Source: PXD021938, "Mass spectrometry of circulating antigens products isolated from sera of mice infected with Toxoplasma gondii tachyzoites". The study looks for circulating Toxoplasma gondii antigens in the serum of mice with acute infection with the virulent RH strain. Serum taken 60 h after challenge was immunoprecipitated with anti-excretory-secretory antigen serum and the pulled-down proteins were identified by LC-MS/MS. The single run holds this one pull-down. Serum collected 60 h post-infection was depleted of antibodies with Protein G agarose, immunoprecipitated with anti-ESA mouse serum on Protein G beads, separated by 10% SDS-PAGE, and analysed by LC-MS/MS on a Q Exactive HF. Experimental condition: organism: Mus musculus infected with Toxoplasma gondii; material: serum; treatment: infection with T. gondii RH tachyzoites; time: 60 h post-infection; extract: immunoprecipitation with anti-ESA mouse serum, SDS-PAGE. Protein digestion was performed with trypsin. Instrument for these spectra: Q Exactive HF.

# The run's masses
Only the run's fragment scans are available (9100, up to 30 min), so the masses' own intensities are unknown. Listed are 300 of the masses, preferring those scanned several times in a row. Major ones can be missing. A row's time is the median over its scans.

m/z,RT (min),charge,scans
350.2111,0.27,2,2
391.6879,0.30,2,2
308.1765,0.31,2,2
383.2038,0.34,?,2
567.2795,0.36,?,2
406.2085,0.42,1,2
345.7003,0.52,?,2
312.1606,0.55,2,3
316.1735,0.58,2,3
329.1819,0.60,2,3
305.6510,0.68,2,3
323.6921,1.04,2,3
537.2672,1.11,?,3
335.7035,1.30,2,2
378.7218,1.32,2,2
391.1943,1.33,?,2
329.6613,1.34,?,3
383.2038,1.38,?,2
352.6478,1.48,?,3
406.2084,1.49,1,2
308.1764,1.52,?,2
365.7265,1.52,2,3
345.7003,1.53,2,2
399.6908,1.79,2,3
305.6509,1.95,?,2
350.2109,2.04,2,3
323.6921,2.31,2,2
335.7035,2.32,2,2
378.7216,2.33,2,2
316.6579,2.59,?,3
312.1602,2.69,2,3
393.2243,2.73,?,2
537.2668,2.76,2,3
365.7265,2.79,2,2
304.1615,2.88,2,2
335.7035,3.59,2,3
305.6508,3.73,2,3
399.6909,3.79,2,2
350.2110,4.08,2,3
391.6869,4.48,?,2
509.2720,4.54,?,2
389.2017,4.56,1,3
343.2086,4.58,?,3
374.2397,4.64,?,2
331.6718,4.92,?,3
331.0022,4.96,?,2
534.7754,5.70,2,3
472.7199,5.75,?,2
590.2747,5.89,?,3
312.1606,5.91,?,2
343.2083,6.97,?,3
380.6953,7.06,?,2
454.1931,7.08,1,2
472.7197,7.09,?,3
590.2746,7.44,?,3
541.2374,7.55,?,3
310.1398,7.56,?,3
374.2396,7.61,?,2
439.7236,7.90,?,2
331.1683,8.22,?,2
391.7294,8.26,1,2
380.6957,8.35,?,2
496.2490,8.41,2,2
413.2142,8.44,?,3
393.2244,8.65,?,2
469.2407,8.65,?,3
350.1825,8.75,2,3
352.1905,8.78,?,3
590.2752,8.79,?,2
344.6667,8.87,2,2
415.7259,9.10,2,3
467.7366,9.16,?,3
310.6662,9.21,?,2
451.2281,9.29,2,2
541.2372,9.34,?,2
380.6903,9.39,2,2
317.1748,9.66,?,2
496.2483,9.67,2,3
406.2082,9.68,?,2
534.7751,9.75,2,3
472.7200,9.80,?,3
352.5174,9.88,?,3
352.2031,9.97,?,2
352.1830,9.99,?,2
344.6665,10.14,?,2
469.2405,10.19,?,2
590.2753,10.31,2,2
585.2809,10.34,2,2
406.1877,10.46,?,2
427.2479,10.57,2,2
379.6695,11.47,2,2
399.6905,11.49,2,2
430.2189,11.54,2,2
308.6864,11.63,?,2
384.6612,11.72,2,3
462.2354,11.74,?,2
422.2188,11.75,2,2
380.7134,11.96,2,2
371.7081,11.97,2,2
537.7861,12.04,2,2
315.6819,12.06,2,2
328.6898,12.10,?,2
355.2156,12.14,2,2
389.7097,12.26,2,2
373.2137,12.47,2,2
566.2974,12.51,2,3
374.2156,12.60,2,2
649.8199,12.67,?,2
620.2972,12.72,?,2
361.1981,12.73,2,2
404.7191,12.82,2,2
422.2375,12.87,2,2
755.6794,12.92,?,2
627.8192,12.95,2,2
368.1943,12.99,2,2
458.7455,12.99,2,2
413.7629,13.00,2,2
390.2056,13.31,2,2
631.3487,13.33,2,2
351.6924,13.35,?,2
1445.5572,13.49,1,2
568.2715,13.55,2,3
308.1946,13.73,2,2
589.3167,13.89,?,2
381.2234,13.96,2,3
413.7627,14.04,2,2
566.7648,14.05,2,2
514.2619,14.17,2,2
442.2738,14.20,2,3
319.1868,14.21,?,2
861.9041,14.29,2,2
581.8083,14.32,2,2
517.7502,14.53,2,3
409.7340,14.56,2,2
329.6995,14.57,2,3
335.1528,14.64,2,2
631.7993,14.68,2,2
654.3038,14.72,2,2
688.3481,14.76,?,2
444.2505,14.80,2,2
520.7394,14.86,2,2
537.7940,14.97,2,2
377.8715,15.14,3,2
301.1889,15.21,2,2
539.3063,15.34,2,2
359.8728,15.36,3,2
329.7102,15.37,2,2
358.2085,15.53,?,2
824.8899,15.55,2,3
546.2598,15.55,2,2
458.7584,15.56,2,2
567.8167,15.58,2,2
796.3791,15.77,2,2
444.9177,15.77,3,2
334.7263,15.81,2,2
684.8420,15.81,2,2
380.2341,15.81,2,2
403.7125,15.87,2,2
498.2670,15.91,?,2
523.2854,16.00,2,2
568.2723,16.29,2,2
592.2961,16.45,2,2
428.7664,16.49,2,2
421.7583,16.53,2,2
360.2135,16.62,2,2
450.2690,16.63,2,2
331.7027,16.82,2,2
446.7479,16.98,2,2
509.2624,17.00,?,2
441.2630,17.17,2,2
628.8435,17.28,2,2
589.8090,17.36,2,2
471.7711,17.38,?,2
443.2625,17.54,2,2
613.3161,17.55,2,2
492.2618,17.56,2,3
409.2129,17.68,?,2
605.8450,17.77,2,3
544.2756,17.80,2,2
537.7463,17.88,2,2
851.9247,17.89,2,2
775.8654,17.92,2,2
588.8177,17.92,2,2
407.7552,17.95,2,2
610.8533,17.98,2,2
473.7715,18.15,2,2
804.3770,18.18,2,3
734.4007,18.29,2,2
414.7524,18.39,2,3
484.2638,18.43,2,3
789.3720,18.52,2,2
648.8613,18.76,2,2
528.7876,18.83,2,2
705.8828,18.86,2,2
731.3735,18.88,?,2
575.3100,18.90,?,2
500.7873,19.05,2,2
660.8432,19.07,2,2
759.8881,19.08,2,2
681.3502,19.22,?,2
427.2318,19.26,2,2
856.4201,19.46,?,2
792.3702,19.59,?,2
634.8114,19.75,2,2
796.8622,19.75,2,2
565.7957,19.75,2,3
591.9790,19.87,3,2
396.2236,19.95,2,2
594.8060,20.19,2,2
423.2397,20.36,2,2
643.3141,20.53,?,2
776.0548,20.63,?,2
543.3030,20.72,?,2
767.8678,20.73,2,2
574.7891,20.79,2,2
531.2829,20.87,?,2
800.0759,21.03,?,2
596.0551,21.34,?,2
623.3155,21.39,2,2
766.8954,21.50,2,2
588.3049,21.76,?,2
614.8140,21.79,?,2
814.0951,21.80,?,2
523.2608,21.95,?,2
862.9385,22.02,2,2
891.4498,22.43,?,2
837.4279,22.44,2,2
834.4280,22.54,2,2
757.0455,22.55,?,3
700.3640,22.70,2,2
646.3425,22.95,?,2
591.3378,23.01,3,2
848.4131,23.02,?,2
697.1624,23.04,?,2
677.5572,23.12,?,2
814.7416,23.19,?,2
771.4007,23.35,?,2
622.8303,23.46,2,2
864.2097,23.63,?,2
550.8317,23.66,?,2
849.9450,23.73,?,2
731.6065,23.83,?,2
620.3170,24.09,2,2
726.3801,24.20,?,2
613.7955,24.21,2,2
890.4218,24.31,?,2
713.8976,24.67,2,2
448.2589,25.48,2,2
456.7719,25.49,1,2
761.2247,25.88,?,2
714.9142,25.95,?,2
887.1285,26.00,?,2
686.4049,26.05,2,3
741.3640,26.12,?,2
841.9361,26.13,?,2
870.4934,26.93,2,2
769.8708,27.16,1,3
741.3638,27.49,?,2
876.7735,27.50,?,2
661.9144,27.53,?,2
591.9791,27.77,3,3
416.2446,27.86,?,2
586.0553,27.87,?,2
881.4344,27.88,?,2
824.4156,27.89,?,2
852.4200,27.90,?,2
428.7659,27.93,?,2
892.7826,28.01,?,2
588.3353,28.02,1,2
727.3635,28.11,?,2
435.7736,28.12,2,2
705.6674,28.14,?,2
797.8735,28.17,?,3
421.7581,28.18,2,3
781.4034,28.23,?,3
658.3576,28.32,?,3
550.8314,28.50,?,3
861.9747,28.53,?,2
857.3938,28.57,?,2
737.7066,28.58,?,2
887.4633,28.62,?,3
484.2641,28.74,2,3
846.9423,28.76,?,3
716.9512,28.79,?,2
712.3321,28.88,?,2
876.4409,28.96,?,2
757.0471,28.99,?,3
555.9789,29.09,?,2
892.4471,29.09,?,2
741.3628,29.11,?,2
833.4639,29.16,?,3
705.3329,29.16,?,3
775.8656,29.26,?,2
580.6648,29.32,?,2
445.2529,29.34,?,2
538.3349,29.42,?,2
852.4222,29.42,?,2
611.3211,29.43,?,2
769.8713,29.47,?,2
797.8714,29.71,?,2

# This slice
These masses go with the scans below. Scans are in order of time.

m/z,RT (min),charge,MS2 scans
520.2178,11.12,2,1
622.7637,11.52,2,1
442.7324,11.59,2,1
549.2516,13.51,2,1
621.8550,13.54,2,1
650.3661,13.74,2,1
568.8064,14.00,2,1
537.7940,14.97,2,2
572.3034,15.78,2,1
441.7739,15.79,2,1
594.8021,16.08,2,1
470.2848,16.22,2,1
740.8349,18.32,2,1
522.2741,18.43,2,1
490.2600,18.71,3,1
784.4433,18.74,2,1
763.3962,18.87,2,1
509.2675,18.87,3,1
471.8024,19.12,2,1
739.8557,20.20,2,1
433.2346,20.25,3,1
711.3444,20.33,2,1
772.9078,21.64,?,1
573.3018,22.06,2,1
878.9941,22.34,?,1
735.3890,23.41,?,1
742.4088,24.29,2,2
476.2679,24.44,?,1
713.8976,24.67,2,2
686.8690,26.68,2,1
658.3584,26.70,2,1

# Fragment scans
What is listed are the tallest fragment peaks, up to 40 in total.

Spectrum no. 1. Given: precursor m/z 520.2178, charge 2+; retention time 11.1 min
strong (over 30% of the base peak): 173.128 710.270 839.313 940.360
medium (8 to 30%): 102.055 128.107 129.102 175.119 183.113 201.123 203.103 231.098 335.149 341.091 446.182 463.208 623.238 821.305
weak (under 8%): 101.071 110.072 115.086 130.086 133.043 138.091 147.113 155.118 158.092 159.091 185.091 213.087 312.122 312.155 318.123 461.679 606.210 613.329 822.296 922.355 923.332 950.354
Proposed sequence: VTESC[+57.0215]QC[+57.0215]R
Estimated probability: 99%
Interpreted peaks: imm. Q 101.071, imm. E 102.055, imm. C(cam) 133.043, y1-NH3 158.092, a2 173.128, y1 175.119, b2-H2O 183.113, b2 201.123, int(TE-CO) 203.103, int(TE-H2O) 213.087, int(TE) 231.098, y4 2+ 312.122, b3-H2O 312.155, y2-NH3 318.123, y2 335.149, y3-NH3 446.182, y7-H2O 2+ 461.679, y3 463.208, y4-NH3 606.210, y4 623.238, y5 710.270, y6-H2O 821.305, y6 839.313, y7-H2O 922.355, y7-NH3 923.332, y7 940.360

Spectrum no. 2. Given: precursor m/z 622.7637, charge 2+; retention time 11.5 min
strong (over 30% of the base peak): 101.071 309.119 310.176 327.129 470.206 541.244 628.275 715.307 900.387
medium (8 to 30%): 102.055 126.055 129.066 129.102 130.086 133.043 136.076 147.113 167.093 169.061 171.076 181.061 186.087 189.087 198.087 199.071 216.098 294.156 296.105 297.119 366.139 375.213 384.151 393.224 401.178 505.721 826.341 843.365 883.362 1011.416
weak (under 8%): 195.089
Proposed sequence: ESQGQSSAC[+57.0215]YK
Estimated probability: 99%
Interpreted peaks: imm. Q 101.071, a1 102.055, y1-H2O 129.102, y1-NH3 130.086, imm. C(cam) 133.043, imm. Y 136.076, y1 147.113, int(QG) 186.087, a2 189.087, int(SQ-H2O) 198.087, b2-H2O 199.071, int(SQ) 216.098, y2 310.176, b3-H2O 327.129, b4-H2O 384.151, int(SQGQ) 401.178, y3 470.206, y9-H2O 2+ 505.721, y4 541.244, y5 628.275, y6 715.307, y7-NH3 826.341, y7 843.365, y8-NH3 883.362, y8 900.387, y9-NH3 1011.416

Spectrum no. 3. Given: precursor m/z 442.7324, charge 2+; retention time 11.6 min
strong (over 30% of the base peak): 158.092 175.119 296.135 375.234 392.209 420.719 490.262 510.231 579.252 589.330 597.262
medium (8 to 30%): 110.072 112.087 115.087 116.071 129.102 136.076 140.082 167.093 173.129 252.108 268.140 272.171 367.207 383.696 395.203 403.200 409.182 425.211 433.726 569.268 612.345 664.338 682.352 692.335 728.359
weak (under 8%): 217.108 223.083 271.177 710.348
Proposed sequence: TH[+57.0215]VDSLR
Estimated probability: 85%
Interpreted peaks: imm. H 110.072, imm. R-NH3 112.087, y1-NH3 158.092, y1 175.119, a2 268.140, y2-NH3 271.177, b2 296.135, a3 367.207, y3 375.234, y6-NH3 2+ 383.696, y6 2+ 392.209, b3 395.203, int(H[+57.0215]VD) 409.182, precursor-H2O 2+ 433.726, y4 490.262, b4 510.231, a5 569.268, b5-H2O 579.252, y5 589.330, b5 597.262, a6 682.352, b6-H2O 692.335, b6 710.348

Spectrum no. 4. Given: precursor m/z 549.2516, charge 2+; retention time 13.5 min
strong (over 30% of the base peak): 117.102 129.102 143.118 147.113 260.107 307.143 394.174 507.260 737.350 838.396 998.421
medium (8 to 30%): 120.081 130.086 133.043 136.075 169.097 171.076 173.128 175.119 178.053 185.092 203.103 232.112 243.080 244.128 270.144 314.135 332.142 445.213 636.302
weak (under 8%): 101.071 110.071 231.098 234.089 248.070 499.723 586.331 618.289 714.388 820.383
Proposed sequence: VC[+57.0215]TTELSC[+57.0215]K
Estimated probability: 99%
Interpreted peaks: y1-H2O 129.102, y1-NH3 130.086, imm. C(cam) 133.043, y1 147.113, int(TT-H2O) 185.092, int(TT) 203.103, int(TE) 231.098, a2 232.112, int(SC[+57.0215]) 248.070, b2 260.107, y2 307.143, int(TTE-H2O) 314.135, int(TTE) 332.142, y3 394.174, y4 507.260, y5-H2O 618.289, y5 636.302, y6 737.350, y7-H2O 820.383, y7 838.396, y8 998.421

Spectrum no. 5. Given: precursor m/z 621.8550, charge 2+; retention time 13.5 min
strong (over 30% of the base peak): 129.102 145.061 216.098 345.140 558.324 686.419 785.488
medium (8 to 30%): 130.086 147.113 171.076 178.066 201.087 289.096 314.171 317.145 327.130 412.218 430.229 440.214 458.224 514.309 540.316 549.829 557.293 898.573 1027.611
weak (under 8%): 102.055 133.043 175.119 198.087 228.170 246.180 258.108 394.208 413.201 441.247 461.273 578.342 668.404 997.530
Proposed sequence: SGAELVKPGASVK
Estimated probability: 99%
Interpreted peaks: imm. E 102.055, y1-H2O 129.102, y1-NH3 130.086, b2 145.061, y1 147.113, b3-H2O 198.087, int(AE) 201.087, b3 216.098, y2-H2O 228.170, y2 246.180, int(GAE) 258.108, int(AEL) 314.171, a4 317.145, b4-H2O 327.130, b4 345.140, int(PGASV) 412.218, a5 430.229, b5-H2O 440.214, b5 458.224, y5 461.273, y10 2+ 514.309, y6-H2O 540.316, y11 2+ 549.829, b6 557.293, y6 558.324, y12 2+ 578.342, y7-H2O 668.404, y7 686.419, y8 785.488, y9 898.573, b11 997.530, y10 1027.611

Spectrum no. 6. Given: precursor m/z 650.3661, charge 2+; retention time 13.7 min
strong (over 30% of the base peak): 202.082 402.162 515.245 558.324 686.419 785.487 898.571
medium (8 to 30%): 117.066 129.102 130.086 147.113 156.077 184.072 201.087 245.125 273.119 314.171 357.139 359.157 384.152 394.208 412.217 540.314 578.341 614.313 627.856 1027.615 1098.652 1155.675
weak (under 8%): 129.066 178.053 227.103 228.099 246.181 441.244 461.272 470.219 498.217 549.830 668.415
Relative to scan 5, the neutral mass is about 57.02 Da heavier. Recurring here: scan 5's y5, y6, y7, y8, y9, y10, y11 2+ and y12 2+. Shifted by that mass: that scan's b2 to 202.082, b3 to 273.119, b4 to 402.162, b5 to 515.245, b6 to 614.313.
Proposed sequence: [+57.0215]-SGAELVKPGASVK
Estimated probability: 90%
Interpreted peaks: a1 117.066, int(GA) 129.066, y1-H2O 129.102, y1-NH3 130.086, y1 147.113, b2-H2O 184.072, int(AE) 201.087, b2 202.082, a3 245.125, y2 246.181, b3 273.119, int(AEL) 314.171, b4-H2O 384.152, b4 402.162, int(PGASV) 412.217, y5 461.272, b5 515.245, y6-H2O 540.314, y11 2+ 549.830, y6 558.324, y12 2+ 578.341, b6 614.313, y7-H2O 668.415, y7 686.419, y8 785.487, y9 898.571, y10 1027.615, y11 1098.652, y12 1155.675

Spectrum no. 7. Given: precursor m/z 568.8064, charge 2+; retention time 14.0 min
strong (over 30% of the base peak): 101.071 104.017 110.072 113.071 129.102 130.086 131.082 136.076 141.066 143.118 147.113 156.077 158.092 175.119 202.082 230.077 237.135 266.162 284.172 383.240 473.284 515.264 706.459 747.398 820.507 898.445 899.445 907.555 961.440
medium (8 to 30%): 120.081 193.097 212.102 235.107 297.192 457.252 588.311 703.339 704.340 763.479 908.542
Proposed sequence: [+57.0215]-GDSGGPLIVHK
Estimated probability: 40%
Other possibilities: GD[+57.0215]SGGPLIVHK (30%)
Localization is not certain.
Interpreted peaks under the best match: imm. H 110.072, y1-H2O 129.102, y1-NH3 130.086, y1 147.113, a2 202.082, int(GGP) 212.102, b2 230.077, y2-H2O 266.162, y2 284.172, y3 383.240, y6 706.459, y7 763.479, y8 820.507

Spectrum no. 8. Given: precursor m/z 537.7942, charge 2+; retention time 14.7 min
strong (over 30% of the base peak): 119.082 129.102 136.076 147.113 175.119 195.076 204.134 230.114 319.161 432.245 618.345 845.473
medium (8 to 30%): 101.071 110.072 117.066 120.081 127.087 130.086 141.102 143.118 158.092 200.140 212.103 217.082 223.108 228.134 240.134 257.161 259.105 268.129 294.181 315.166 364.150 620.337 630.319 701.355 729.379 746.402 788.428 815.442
Proposed sequence: TQVQSVID[+57.0215]K
Estimated probability: 75%
Interpreted peaks: imm. Q 101.071, y1-H2O 129.102, y1-NH3 130.086, y1 147.113, b2-H2O 212.103, b2 230.114, int(VQS) 315.166, y2 319.161, y3 432.245, y5 618.345, y6-NH3 729.379, y6 746.402, y7 845.473

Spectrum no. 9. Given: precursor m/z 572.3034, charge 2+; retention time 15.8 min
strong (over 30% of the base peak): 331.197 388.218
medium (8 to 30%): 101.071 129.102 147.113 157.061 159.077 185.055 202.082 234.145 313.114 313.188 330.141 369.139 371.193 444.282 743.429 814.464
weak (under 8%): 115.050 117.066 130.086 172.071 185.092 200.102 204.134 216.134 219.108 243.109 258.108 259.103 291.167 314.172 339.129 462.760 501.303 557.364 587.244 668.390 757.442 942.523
Proposed sequence: SNQAE[+57.0215]LLPSK
Estimated probability: 90%
Interpreted peaks: imm. Q 101.071, y1-H2O 129.102, y1-NH3 130.086, y1 147.113, b2-NH3 185.055, int(PS) 185.092, int(QA) 200.102, b2 202.082, y2-H2O 216.134, y2 234.145, int(NQ) 243.109, int(AE[+57.0215]) 258.108, b3-NH3 313.114, y3-H2O 313.188, y3-NH3 314.172, b3 330.141, y3 331.197, int(AE[+57.0215]L) 371.193, y4 444.282, y8-H2O 2+ 462.760, y5 557.364, b5 587.244, y6 743.429, y7 814.464, y8 942.523

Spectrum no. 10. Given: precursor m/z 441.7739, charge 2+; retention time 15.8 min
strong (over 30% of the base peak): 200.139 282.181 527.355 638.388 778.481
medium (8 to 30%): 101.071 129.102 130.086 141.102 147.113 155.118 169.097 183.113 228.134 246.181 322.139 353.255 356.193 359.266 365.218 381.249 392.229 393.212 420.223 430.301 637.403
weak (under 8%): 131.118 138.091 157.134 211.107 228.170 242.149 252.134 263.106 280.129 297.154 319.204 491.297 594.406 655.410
Proposed sequence: NLQPAIVK
Estimated probability: 99%
Interpreted peaks: imm. Q 101.071, y1-H2O 129.102, y1-NH3 130.086, int(PA-CO) 141.102, y1 147.113, int(PA) 169.097, a2 200.139, b2-NH3 211.107, b2 228.134, y2-H2O 228.170, int(LQ) 242.149, y2 246.181, int(PAI) 282.181, int(QPA) 297.154, b3 356.193, y3 359.266, int(PAIV) 381.249, y4 430.301, y5 527.355, y6-NH3 638.388, y6 655.410

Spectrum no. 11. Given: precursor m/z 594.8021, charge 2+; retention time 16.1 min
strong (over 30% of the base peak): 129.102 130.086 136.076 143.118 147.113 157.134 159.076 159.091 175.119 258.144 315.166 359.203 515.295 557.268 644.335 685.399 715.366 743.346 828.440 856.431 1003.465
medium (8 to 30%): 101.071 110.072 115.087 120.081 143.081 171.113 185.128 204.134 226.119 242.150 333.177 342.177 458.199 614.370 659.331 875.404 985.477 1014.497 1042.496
Proposed sequence: RGDEVWIE[+57.0215]K
Estimated probability: 75%
Interpreted peaks: y1-H2O 129.102, y1-NH3 130.086, y1 147.113, imm. W 159.091, y2-H2O 315.166, y2 333.177, b4 458.199, b5 557.268, b6 743.346, a7 828.440, b7 856.431, y8-H2O 1014.497, b8 1042.496

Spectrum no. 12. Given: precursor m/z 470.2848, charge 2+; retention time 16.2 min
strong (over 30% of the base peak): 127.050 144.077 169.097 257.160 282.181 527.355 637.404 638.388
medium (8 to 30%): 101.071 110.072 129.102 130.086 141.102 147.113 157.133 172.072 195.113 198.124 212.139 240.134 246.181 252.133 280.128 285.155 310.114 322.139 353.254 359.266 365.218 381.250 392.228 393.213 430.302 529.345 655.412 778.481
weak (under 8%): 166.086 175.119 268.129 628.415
Compared with scan 10, this peptide measures about 57.02 Da heavier. Recurring here: scan 10's y1, y2, y3, y4, y5 and y6. Moved by the same mass: scan 10's b2 to 285.155.
Proposed sequence: [+57.0215]-NLQPAIVK
Estimated probability: 85%
Interpreted peaks: imm. Q 101.071, y1-H2O 129.102, y1-NH3 130.086, int(PA-CO) 141.102, a1 144.077, y1 147.113, int(PA) 169.097, b1 172.072, y2 246.181, a2 257.160, b2-NH3 268.129, int(PAI) 282.181, b2 285.155, y3 359.266, int(PAIV) 381.250, y4 430.302, y5 527.355, y6-NH3 638.388, y6 655.412

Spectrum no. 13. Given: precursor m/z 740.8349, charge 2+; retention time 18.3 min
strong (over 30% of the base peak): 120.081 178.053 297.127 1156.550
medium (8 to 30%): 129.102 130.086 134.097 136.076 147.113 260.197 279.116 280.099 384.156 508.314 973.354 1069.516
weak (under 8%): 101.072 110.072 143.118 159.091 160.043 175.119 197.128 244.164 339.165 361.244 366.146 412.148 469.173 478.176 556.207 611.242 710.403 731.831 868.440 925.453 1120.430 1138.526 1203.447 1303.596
Proposed sequence: none found

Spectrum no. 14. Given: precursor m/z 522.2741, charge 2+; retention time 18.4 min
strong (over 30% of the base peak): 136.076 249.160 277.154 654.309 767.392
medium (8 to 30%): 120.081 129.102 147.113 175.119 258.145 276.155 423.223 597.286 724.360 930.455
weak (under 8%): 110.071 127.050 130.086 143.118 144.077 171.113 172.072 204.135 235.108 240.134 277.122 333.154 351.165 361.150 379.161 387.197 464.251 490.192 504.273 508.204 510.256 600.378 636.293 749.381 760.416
Proposed sequence: IYIGSSFEK
Estimated probability: 99%
Interpreted peaks: imm. F 120.081, y1-H2O 129.102, y1-NH3 130.086, imm. Y 136.076, int(IG-CO) 143.118, y1 147.113, int(IG) 171.113, int(SF) 235.108, a2 249.160, y2-H2O 258.145, y2 276.155, b2 277.154, int(GSSF) 379.161, y3 423.223, y4 510.256, y5 597.286, y6-H2O 636.293, y6 654.309, y7-H2O 749.381, y7 767.392, y8 930.455

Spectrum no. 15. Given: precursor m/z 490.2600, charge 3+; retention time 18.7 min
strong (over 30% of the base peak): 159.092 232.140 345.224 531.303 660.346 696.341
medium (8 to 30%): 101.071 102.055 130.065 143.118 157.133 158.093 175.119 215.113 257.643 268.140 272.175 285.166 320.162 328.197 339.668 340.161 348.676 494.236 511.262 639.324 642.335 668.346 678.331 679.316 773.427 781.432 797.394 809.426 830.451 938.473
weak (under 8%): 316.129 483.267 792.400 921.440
Proposed sequence: QRPEQGLEWIGR
Estimated probability: 99%
Interpreted peaks: a1 101.071, imm. E 102.055, y1-NH3 158.093, imm. W 159.092, y1 175.119, y2-NH3 215.113, y2 232.140, y4-NH3 2+ 257.643, b2-NH3 268.140, b2 285.166, int(EW) 316.129, b5 2+ 320.162, y3-NH3 328.197, b6-H2O 2+ 339.668, b6-NH3 2+ 340.161, y3 345.224, b6 2+ 348.676, a4 483.267, b4-NH3 494.236, b4 511.262, y4 531.303, b5 639.324, y5-H2O 642.335, y5 660.346, a6 668.346, b6-H2O 678.331, b6-NH3 679.316, b6 696.341, y6 773.427, a7 781.432, b7-NH3 792.400, b7 809.426, y7 830.451, b8-NH3 921.440, b8 938.473

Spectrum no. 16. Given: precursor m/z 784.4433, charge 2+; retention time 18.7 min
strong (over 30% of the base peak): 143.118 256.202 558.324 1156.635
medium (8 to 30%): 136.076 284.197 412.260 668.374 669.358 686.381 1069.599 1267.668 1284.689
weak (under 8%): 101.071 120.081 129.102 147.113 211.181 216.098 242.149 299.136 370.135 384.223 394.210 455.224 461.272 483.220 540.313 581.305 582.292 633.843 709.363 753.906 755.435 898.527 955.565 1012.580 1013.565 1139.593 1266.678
Proposed sequence: [+57.0215]-LLQSGGGLVQPGGSLK
Estimated probability: 60%
Interpreted peaks: imm. Q 101.071, y1-H2O 129.102, a1 143.118, y1 147.113, int(QS) 216.098, int(LQ) 242.149, a2 256.202, b2 284.197, int(PGGS) 299.136, y8-H2O 2+ 384.223, b3 412.260, y5 461.272, y6-H2O 540.313, y6 558.324, y14-H2O 2+ 633.843, y7-H2O 668.374, y7-NH3 669.358, y7 686.381, y9 898.527, y10 955.565, y11 1012.580, y12 1069.599, y13-NH3 1139.593, y13 1156.635, y14-H2O 1266.678, y14-NH3 1267.668, y14 1284.689

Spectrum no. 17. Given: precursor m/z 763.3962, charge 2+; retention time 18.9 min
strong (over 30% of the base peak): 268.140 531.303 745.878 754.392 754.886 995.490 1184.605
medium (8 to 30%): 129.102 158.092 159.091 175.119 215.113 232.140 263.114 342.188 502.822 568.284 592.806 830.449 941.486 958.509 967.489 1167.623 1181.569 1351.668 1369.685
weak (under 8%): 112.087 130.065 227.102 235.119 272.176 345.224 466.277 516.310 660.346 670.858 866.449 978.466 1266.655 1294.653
Relative to scan 15, the neutral mass is about 57.02 Da heavier. Recurring here: that scan's y1, y2, y3, y4, y5 and y7. Shifted by that mass: that scan's b2 to 342.188, b4 to 568.284, b7 to 866.449, b8 to 995.490.
Proposed sequence: [+57.0215]-QRPEQGLEWIGR
Estimated probability: 85%
Interpreted peaks: imm. R-NH3 112.087, a1 158.092, imm. W 159.091, y1 175.119, y2-NH3 215.113, int(PE) 227.102, y2 232.140, b2 342.188, y3 345.224, y4 531.303, b4 568.284, y10 2+ 592.806, y5 660.346, y11 2+ 670.858, precursor-H2O 2+ 754.392, precursor-NH3 2+ 754.886, y7 830.449, b7 866.449, y8-NH3 941.486, y8 958.509, a8 967.489, b8-NH3 978.466, b8 995.490, b9 1181.569, y10 1184.605, a10 1266.655, b10 1294.653, b11 1351.668

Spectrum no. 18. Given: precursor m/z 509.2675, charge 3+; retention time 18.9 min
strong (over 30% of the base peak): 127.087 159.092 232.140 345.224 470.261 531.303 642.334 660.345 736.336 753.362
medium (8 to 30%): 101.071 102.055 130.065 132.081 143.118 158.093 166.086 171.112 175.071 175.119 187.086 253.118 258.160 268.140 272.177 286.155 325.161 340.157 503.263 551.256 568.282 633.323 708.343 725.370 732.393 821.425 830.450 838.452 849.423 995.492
Proposed sequence: [+57.0215]-QRPEQGLEWIGR
Estimated probability: 35%
Other possibilities: QRPE[+57.0215]QGLEWIGR (30%)
Localization is not certain.
Interpreted peaks under the best match: imm. Q 101.071, imm. E 102.055, int(GL-CO) 143.118, a1 158.093, imm. W 159.092, int(GL) 171.112, y1 175.119, y2 232.140, b2-NH3 325.161, b5-NH3 2+ 340.157, y3 345.224, precursor-H2O 3+ 503.263, y4 531.303, b4-NH3 551.256, b4 568.282, y5-H2O 642.334, y5 660.345, a6 725.370, b6-NH3 736.336, b6 753.362, y7 830.450, b7-NH3 849.423, b8 995.492

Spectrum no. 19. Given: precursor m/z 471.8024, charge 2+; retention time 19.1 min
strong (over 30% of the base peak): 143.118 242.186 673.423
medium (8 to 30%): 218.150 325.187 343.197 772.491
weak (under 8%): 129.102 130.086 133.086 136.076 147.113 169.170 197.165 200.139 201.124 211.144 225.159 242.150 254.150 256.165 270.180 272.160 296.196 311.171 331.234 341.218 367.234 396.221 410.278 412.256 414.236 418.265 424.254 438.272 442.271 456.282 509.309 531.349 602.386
Proposed sequence: [+57.0215]-IVAALSIAK
Estimated probability: 90%
Interpreted peaks: y1-H2O 129.102, y1-NH3 130.086, a1 143.118, y1 147.113, y2-H2O 200.139, y2-NH3 201.124, y2 218.150, int(VAA) 242.150, a2 242.186, int(ALS-H2O) 254.150, int(AAL) 256.165, b2 270.180, int(ALS) 272.160, y3 331.234, b3 341.218, int(AALS) 343.197, b4 412.256, y4 418.265, y5 531.349, y6 602.386, y7 673.423, y8 772.491

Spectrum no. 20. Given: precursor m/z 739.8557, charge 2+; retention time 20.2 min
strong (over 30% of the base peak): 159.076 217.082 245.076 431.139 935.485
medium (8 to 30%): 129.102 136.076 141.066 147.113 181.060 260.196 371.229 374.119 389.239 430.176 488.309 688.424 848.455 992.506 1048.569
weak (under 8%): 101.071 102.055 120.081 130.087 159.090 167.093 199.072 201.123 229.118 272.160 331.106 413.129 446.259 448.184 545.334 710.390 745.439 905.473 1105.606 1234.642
Proposed sequence: DEE[+57.0215]LSC[+57.0215]TVVELK
Estimated probability: 75%
Interpreted peaks: imm. E 102.055, y1-H2O 129.102, y1-NH3 130.087, y1 147.113, int(LS) 201.123, a2 217.082, int(VE) 229.118, b2 245.076, y2 260.196, y3-H2O 371.229, y3 389.239, b3-H2O 413.129, b3 431.139, int(SC[+57.0215]TV) 448.184, y4 488.309, y6 688.424, y7 848.455, y8 935.485, y9 1048.569, y10 1234.642

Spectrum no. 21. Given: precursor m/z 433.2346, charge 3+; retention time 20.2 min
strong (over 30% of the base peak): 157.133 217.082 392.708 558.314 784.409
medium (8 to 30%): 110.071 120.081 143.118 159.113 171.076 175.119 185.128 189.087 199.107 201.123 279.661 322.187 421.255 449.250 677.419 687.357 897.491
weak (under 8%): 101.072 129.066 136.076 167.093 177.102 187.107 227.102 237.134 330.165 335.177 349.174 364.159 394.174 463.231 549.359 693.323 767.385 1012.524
Proposed sequence: AITDLPEHVFR
Estimated probability: 99%
Interpreted peaks: imm. H 110.071, imm. F 120.081, a2 157.133, y1 175.119, b2 185.128, int(TD-CO) 189.087, int(PE-CO) 199.107, int(TD) 217.082, int(PE) 227.102, int(HV) 237.134, y4 2+ 279.661, y2 322.187, int(ITD) 330.165, y5-H2O 2+ 335.177, int(PEH) 364.159, y6 2+ 392.708, y3 421.255, y7 2+ 449.250, int(PEHV) 463.231, y4 558.314, y5 687.357, y6-NH3 767.385, y6 784.409, y7 897.491, y8 1012.524

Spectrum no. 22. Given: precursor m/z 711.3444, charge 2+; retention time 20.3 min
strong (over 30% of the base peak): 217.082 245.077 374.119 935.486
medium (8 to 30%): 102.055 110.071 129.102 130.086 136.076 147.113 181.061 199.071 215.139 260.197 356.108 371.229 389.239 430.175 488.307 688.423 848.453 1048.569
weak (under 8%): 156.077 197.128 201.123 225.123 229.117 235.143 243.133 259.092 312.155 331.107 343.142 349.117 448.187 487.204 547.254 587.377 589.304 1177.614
Proposed sequence: DEELSC[+57.0215]TVVELK
Estimated probability: 99%
Interpreted peaks: imm. E 102.055, y1-H2O 129.102, y1-NH3 130.086, y1 147.113, int(LS) 201.123, int(EL-CO) 215.139, a2 217.082, int(EL-H2O) 225.123, int(VE) 229.117, int(EL) 243.133, b2 245.077, int(EE) 259.092, y2 260.197, int(SC[+57.0215]T-H2O) 331.107, int(SC[+57.0215]T) 349.117, b3-H2O 356.108, y3-H2O 371.229, b3 374.119, y3 389.239, int(SC[+57.0215]TV) 448.187, b4 487.204, y4 488.307, y5 587.377, y10 2+ 589.304, y6 688.423, y7 848.453, y8 935.486, y9 1048.569, y10 1177.614

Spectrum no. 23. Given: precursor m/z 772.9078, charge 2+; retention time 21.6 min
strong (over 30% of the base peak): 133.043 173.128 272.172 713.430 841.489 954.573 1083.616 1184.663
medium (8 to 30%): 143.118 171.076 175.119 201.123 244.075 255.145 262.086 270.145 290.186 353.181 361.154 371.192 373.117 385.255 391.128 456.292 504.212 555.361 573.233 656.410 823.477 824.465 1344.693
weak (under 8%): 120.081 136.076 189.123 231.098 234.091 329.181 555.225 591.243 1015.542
Proposed sequence: SLC[+57.0215]TELQGTVAIPR
Estimated probability: 99%
Interpreted peaks: imm. C(cam) 133.043, a2 173.128, y1 175.119, b2 201.123, int(TE) 231.098, int(C[+57.0215]T-CO) 234.091, int(C[+57.0215]T-H2O) 244.075, y2-NH3 255.145, int(C[+57.0215]T) 262.086, y2 272.172, int(GTVA) 329.181, int(ELQ-H2O) 353.181, b3 361.154, int(ELQ) 371.192, int(C[+57.0215]TE-H2O) 373.117, y3 385.255, int(C[+57.0215]TE) 391.128, y4 456.292, int(LC[+57.0215]TE) 504.212, y5 555.361, b5-H2O 573.233, b5 591.243, y6 656.410, y7 713.430, y8-H2O 823.477, y8-NH3 824.465, y8 841.489, y9 954.573, y10 1083.616, y11 1184.663, y12 1344.693

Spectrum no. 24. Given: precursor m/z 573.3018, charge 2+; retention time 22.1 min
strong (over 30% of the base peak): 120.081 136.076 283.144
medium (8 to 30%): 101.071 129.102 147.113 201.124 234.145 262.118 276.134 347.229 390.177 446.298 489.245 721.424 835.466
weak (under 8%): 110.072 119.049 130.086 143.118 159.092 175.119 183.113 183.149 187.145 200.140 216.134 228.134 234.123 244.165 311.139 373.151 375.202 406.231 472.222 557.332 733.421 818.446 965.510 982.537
Proposed sequence: YFNFQVISK
Estimated probability: 99%
Interpreted peaks: imm. Q 101.071, imm. F 120.081, y1-H2O 129.102, y1-NH3 130.086, imm. Y 136.076, y1 147.113, int(IS-H2O) 183.113, int(QV-CO) 200.140, int(IS) 201.124, y2-H2O 216.134, int(QV) 228.134, int(FN-CO) 234.123, y2 234.145, int(FN) 262.118, int(FQ) 276.134, a2 283.144, b2 311.139, y3 347.229, int(FQV) 375.202, int(NFQ) 390.177, y4 446.298, int(NFQV) 489.245, y5-NH3 557.332, y6 721.424, y7-NH3 818.446, y7 835.466, y8-NH3 965.510, y8 982.537

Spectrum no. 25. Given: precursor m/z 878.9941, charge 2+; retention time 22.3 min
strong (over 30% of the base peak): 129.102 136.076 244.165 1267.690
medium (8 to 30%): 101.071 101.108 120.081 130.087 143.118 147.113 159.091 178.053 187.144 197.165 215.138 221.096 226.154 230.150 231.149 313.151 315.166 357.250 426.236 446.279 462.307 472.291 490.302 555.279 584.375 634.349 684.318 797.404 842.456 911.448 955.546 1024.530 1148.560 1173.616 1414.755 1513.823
Proposed sequence: KTLFPSQIEELNLPK
Estimated probability: 99%
Interpreted peaks: imm. Q 101.071, a1 101.108, imm. F 120.081, y1-H2O 129.102, y1-NH3 130.087, y1 147.113, int(TL-CO) 187.144, int(TL) 215.138, y2-H2O 226.154, b2 230.150, y2 244.165, int(PSQ) 313.151, y3 357.250, int(PSQI) 426.236, a4 462.307, b4-H2O 472.291, b4 490.302, int(PSQIE) 555.279, y5 584.375, y11 2+ 634.349, int(PSQIEE) 684.318, y7 842.456, y8 955.546, b10 1173.616, y11 1267.690, y12 1414.755, b13 1513.823

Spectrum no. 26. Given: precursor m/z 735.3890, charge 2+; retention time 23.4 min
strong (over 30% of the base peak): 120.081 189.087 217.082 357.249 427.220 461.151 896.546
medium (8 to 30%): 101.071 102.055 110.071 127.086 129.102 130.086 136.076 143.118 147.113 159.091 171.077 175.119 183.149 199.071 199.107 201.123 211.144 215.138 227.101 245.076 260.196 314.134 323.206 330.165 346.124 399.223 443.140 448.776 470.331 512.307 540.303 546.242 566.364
Proposed sequence: SEEDIPSELIPLK
Estimated probability: 99%
Interpreted peaks: imm. E 102.055, y1-H2O 129.102, y1-NH3 130.086, y1 147.113, int(IP-CO) 183.149, a2 189.087, b2-H2O 199.071, int(IP) 211.144, b2 217.082, int(ED) 245.076, y2 260.196, int(PSE) 314.134, int(SEL) 330.165, b3 346.124, y3 357.249, int(IPSE) 427.220, b4-H2O 443.140, y8 2+ 448.776, b4 461.151, y4 470.331, int(PSELI) 540.303, y8 896.546

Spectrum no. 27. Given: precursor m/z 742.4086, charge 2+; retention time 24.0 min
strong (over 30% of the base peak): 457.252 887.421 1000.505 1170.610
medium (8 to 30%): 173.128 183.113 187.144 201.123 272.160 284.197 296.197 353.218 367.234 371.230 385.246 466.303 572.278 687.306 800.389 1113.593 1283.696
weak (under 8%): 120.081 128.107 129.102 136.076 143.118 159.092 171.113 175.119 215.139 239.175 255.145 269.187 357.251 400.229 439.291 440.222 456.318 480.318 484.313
Proposed sequence: no peptide assigned

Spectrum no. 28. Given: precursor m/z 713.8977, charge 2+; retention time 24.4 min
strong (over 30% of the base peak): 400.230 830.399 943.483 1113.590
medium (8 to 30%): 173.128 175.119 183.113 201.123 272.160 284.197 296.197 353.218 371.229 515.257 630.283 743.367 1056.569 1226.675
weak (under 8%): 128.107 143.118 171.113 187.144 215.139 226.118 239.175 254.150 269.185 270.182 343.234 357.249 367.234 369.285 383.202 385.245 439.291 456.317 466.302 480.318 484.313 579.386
Proposed sequence: VTIGLLSLDDPQR
Estimated probability: 99%
Interpreted peaks: int(IG-CO) 143.118, int(IG) 171.113, a2 173.128, y1 175.119, b2-H2O 183.113, int(TI-CO) 187.144, b2 201.123, int(TI) 215.139, int(PQ) 226.118, int(TIG-H2O) 254.150, int(TIG) 272.160, int(IGL) 284.197, b3-H2O 296.197, a4 343.234, b4-H2O 353.218, b4 371.229, y3-NH3 383.202, int(TIGL) 385.245, y3 400.230, a5 456.317, b5-H2O 466.302, b5 484.313, y4 515.257, b6-H2O 579.386, y5 630.283, y6 743.367, y7 830.399, y8 943.483, y9 1056.569, y10 1113.590, y11 1226.675

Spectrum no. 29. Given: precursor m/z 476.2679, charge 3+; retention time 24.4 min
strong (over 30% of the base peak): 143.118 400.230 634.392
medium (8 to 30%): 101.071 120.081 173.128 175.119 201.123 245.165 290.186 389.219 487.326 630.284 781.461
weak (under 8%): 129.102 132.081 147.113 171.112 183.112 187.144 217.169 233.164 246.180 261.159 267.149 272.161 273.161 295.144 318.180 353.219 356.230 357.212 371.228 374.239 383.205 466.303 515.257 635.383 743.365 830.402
Same neutral mass as scan 28, at another charge and at about the same time. The peaks in common include that scan's b2, b4, y1, y3, y4, y5, y6 and y7.
Proposed sequence: VTIGLLSLDDPQR
Estimated probability: 99%
Interpreted peaks: imm. Q 101.071, a2 173.128, y1 175.119, b2-H2O 183.112, b2 201.123, int(TIG) 272.161, b4-H2O 353.219, b4 371.228, y3-NH3 383.205, y3 400.230, b5-H2O 466.303, y4 515.257, y5 630.284, y6 743.365, y7 830.402

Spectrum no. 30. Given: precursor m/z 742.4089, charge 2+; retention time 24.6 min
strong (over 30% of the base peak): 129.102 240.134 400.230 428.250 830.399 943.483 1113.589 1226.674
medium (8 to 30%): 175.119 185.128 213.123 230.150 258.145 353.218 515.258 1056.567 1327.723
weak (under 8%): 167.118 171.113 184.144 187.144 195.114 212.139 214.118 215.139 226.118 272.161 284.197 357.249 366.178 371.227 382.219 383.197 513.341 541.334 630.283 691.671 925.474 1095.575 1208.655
Against scan 29, this peptide measures about 57.02 Da heavier. Recurring here: that scan's y1, y3, y4, y5 and y7. Moved by the same mass: scan 29's b2 to 258.145, b4 to 428.250.
Proposed sequence: [+57.0215]-VTIGLLSLDDPQR
Estimated probability: 85%
Interpreted peaks: a1 129.102, int(IG) 171.113, y1 175.119, int(TI-CO) 187.144, int(TI) 215.139, int(PQ) 226.118, a2 230.150, b2-H2O 240.134, b2 258.145, int(TIG) 272.161, int(IGL) 284.197, b3-H2O 353.218, b3 371.227, y3-H2O 382.219, y3 400.230, b4 428.250, a5 513.341, y4 515.258, b5 541.334, y5 630.283, y7 830.399, y8-H2O 925.474, y8 943.483, y9 1056.567, y10-H2O 1095.575, y10 1113.589, y11-H2O 1208.655, y11 1226.674, y12 1327.723

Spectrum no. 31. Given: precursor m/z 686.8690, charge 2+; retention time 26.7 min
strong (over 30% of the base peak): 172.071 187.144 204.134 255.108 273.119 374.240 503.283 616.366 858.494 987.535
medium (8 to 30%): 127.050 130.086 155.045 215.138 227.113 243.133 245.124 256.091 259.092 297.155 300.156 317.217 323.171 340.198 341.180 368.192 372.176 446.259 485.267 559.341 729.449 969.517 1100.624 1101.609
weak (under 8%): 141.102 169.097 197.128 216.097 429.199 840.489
Proposed sequence: unidentified

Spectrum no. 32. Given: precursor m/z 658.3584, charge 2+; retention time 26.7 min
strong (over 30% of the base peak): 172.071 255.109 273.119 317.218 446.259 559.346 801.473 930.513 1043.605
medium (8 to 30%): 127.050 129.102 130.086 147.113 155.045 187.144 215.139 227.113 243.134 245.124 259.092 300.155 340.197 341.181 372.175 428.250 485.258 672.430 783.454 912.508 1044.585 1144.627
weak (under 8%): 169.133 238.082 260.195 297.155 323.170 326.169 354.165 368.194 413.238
Proposed sequence: GNTLEEILEGLK
Estimated probability: 99%
Interpreted peaks: y1-H2O 129.102, y1-NH3 130.086, y1 147.113, b2-NH3 155.045, b2 172.071, int(TL-CO) 187.144, int(TL) 215.139, int(LE) 243.134, a3 245.124, b3-H2O 255.109, int(EE) 259.092, y2 260.195, b3 273.119, int(LEG) 300.155, y3 317.218, int(LEE-H2O) 354.165, b4-H2O 368.194, int(LEE) 372.175, int(ILEG) 413.238, y4-H2O 428.250, y4 446.259, int(LEEI) 485.258, y5 559.346, y6 672.430, y7-H2O 783.454, y7 801.473, y8-H2O 912.508, y8 930.513, y9 1043.605

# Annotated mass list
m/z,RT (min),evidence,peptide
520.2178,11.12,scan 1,VTESC[+57.0215]QC[+57.0215]R
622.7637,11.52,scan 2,ESQGQSSAC[+57.0215]YK
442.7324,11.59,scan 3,TH[+57.0215]VDSLR
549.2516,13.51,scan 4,VC[+57.0215]TTELSC[+57.0215]K
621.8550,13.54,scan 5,SGAELVKPGASVK
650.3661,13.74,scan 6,[+57.0215]-SGAELVKPGASVK
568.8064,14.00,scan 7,[+57.0215]-GDSGGPLIVHK (only a guess)
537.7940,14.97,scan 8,TQVQSVID[+57.0215]K (uncertain)
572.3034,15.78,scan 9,SNQAE[+57.0215]LLPSK
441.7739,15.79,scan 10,NLQPAIVK
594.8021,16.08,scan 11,RGDEVWIE[+57.0215]K (uncertain)
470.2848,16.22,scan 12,[+57.0215]-NLQPAIVK
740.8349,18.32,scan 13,unlabelled
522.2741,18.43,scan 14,IYIGSSFEK
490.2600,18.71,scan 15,QRPEQGLEWIGR
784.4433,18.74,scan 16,[+57.0215]-LLQSGGGLVQPGGSLK (uncertain)
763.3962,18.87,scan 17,[+57.0215]-QRPEQGLEWIGR
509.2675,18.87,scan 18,[+57.0215]-QRPEQGLEWIGR (only a guess)
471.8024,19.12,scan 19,[+57.0215]-IVAALSIAK
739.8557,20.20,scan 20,DEE[+57.0215]LSC[+57.0215]TVVELK (uncertain)
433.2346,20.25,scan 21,AITDLPEHVFR
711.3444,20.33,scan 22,DEELSC[+57.0215]TVVELK
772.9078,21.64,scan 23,SLC[+57.0215]TELQGTVAIPR
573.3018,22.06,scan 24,YFNFQVISK
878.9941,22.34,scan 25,KTLFPSQIEELNLPK
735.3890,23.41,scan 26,SEEDIPSELIPLK
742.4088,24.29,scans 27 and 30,[+57.0215]-VTIGLLSLDDPQR
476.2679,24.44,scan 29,VTIGLLSLDDPQR
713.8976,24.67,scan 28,VTIGLLSLDDPQR
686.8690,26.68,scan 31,unlabelled
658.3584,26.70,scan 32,GNTLEEILEGLK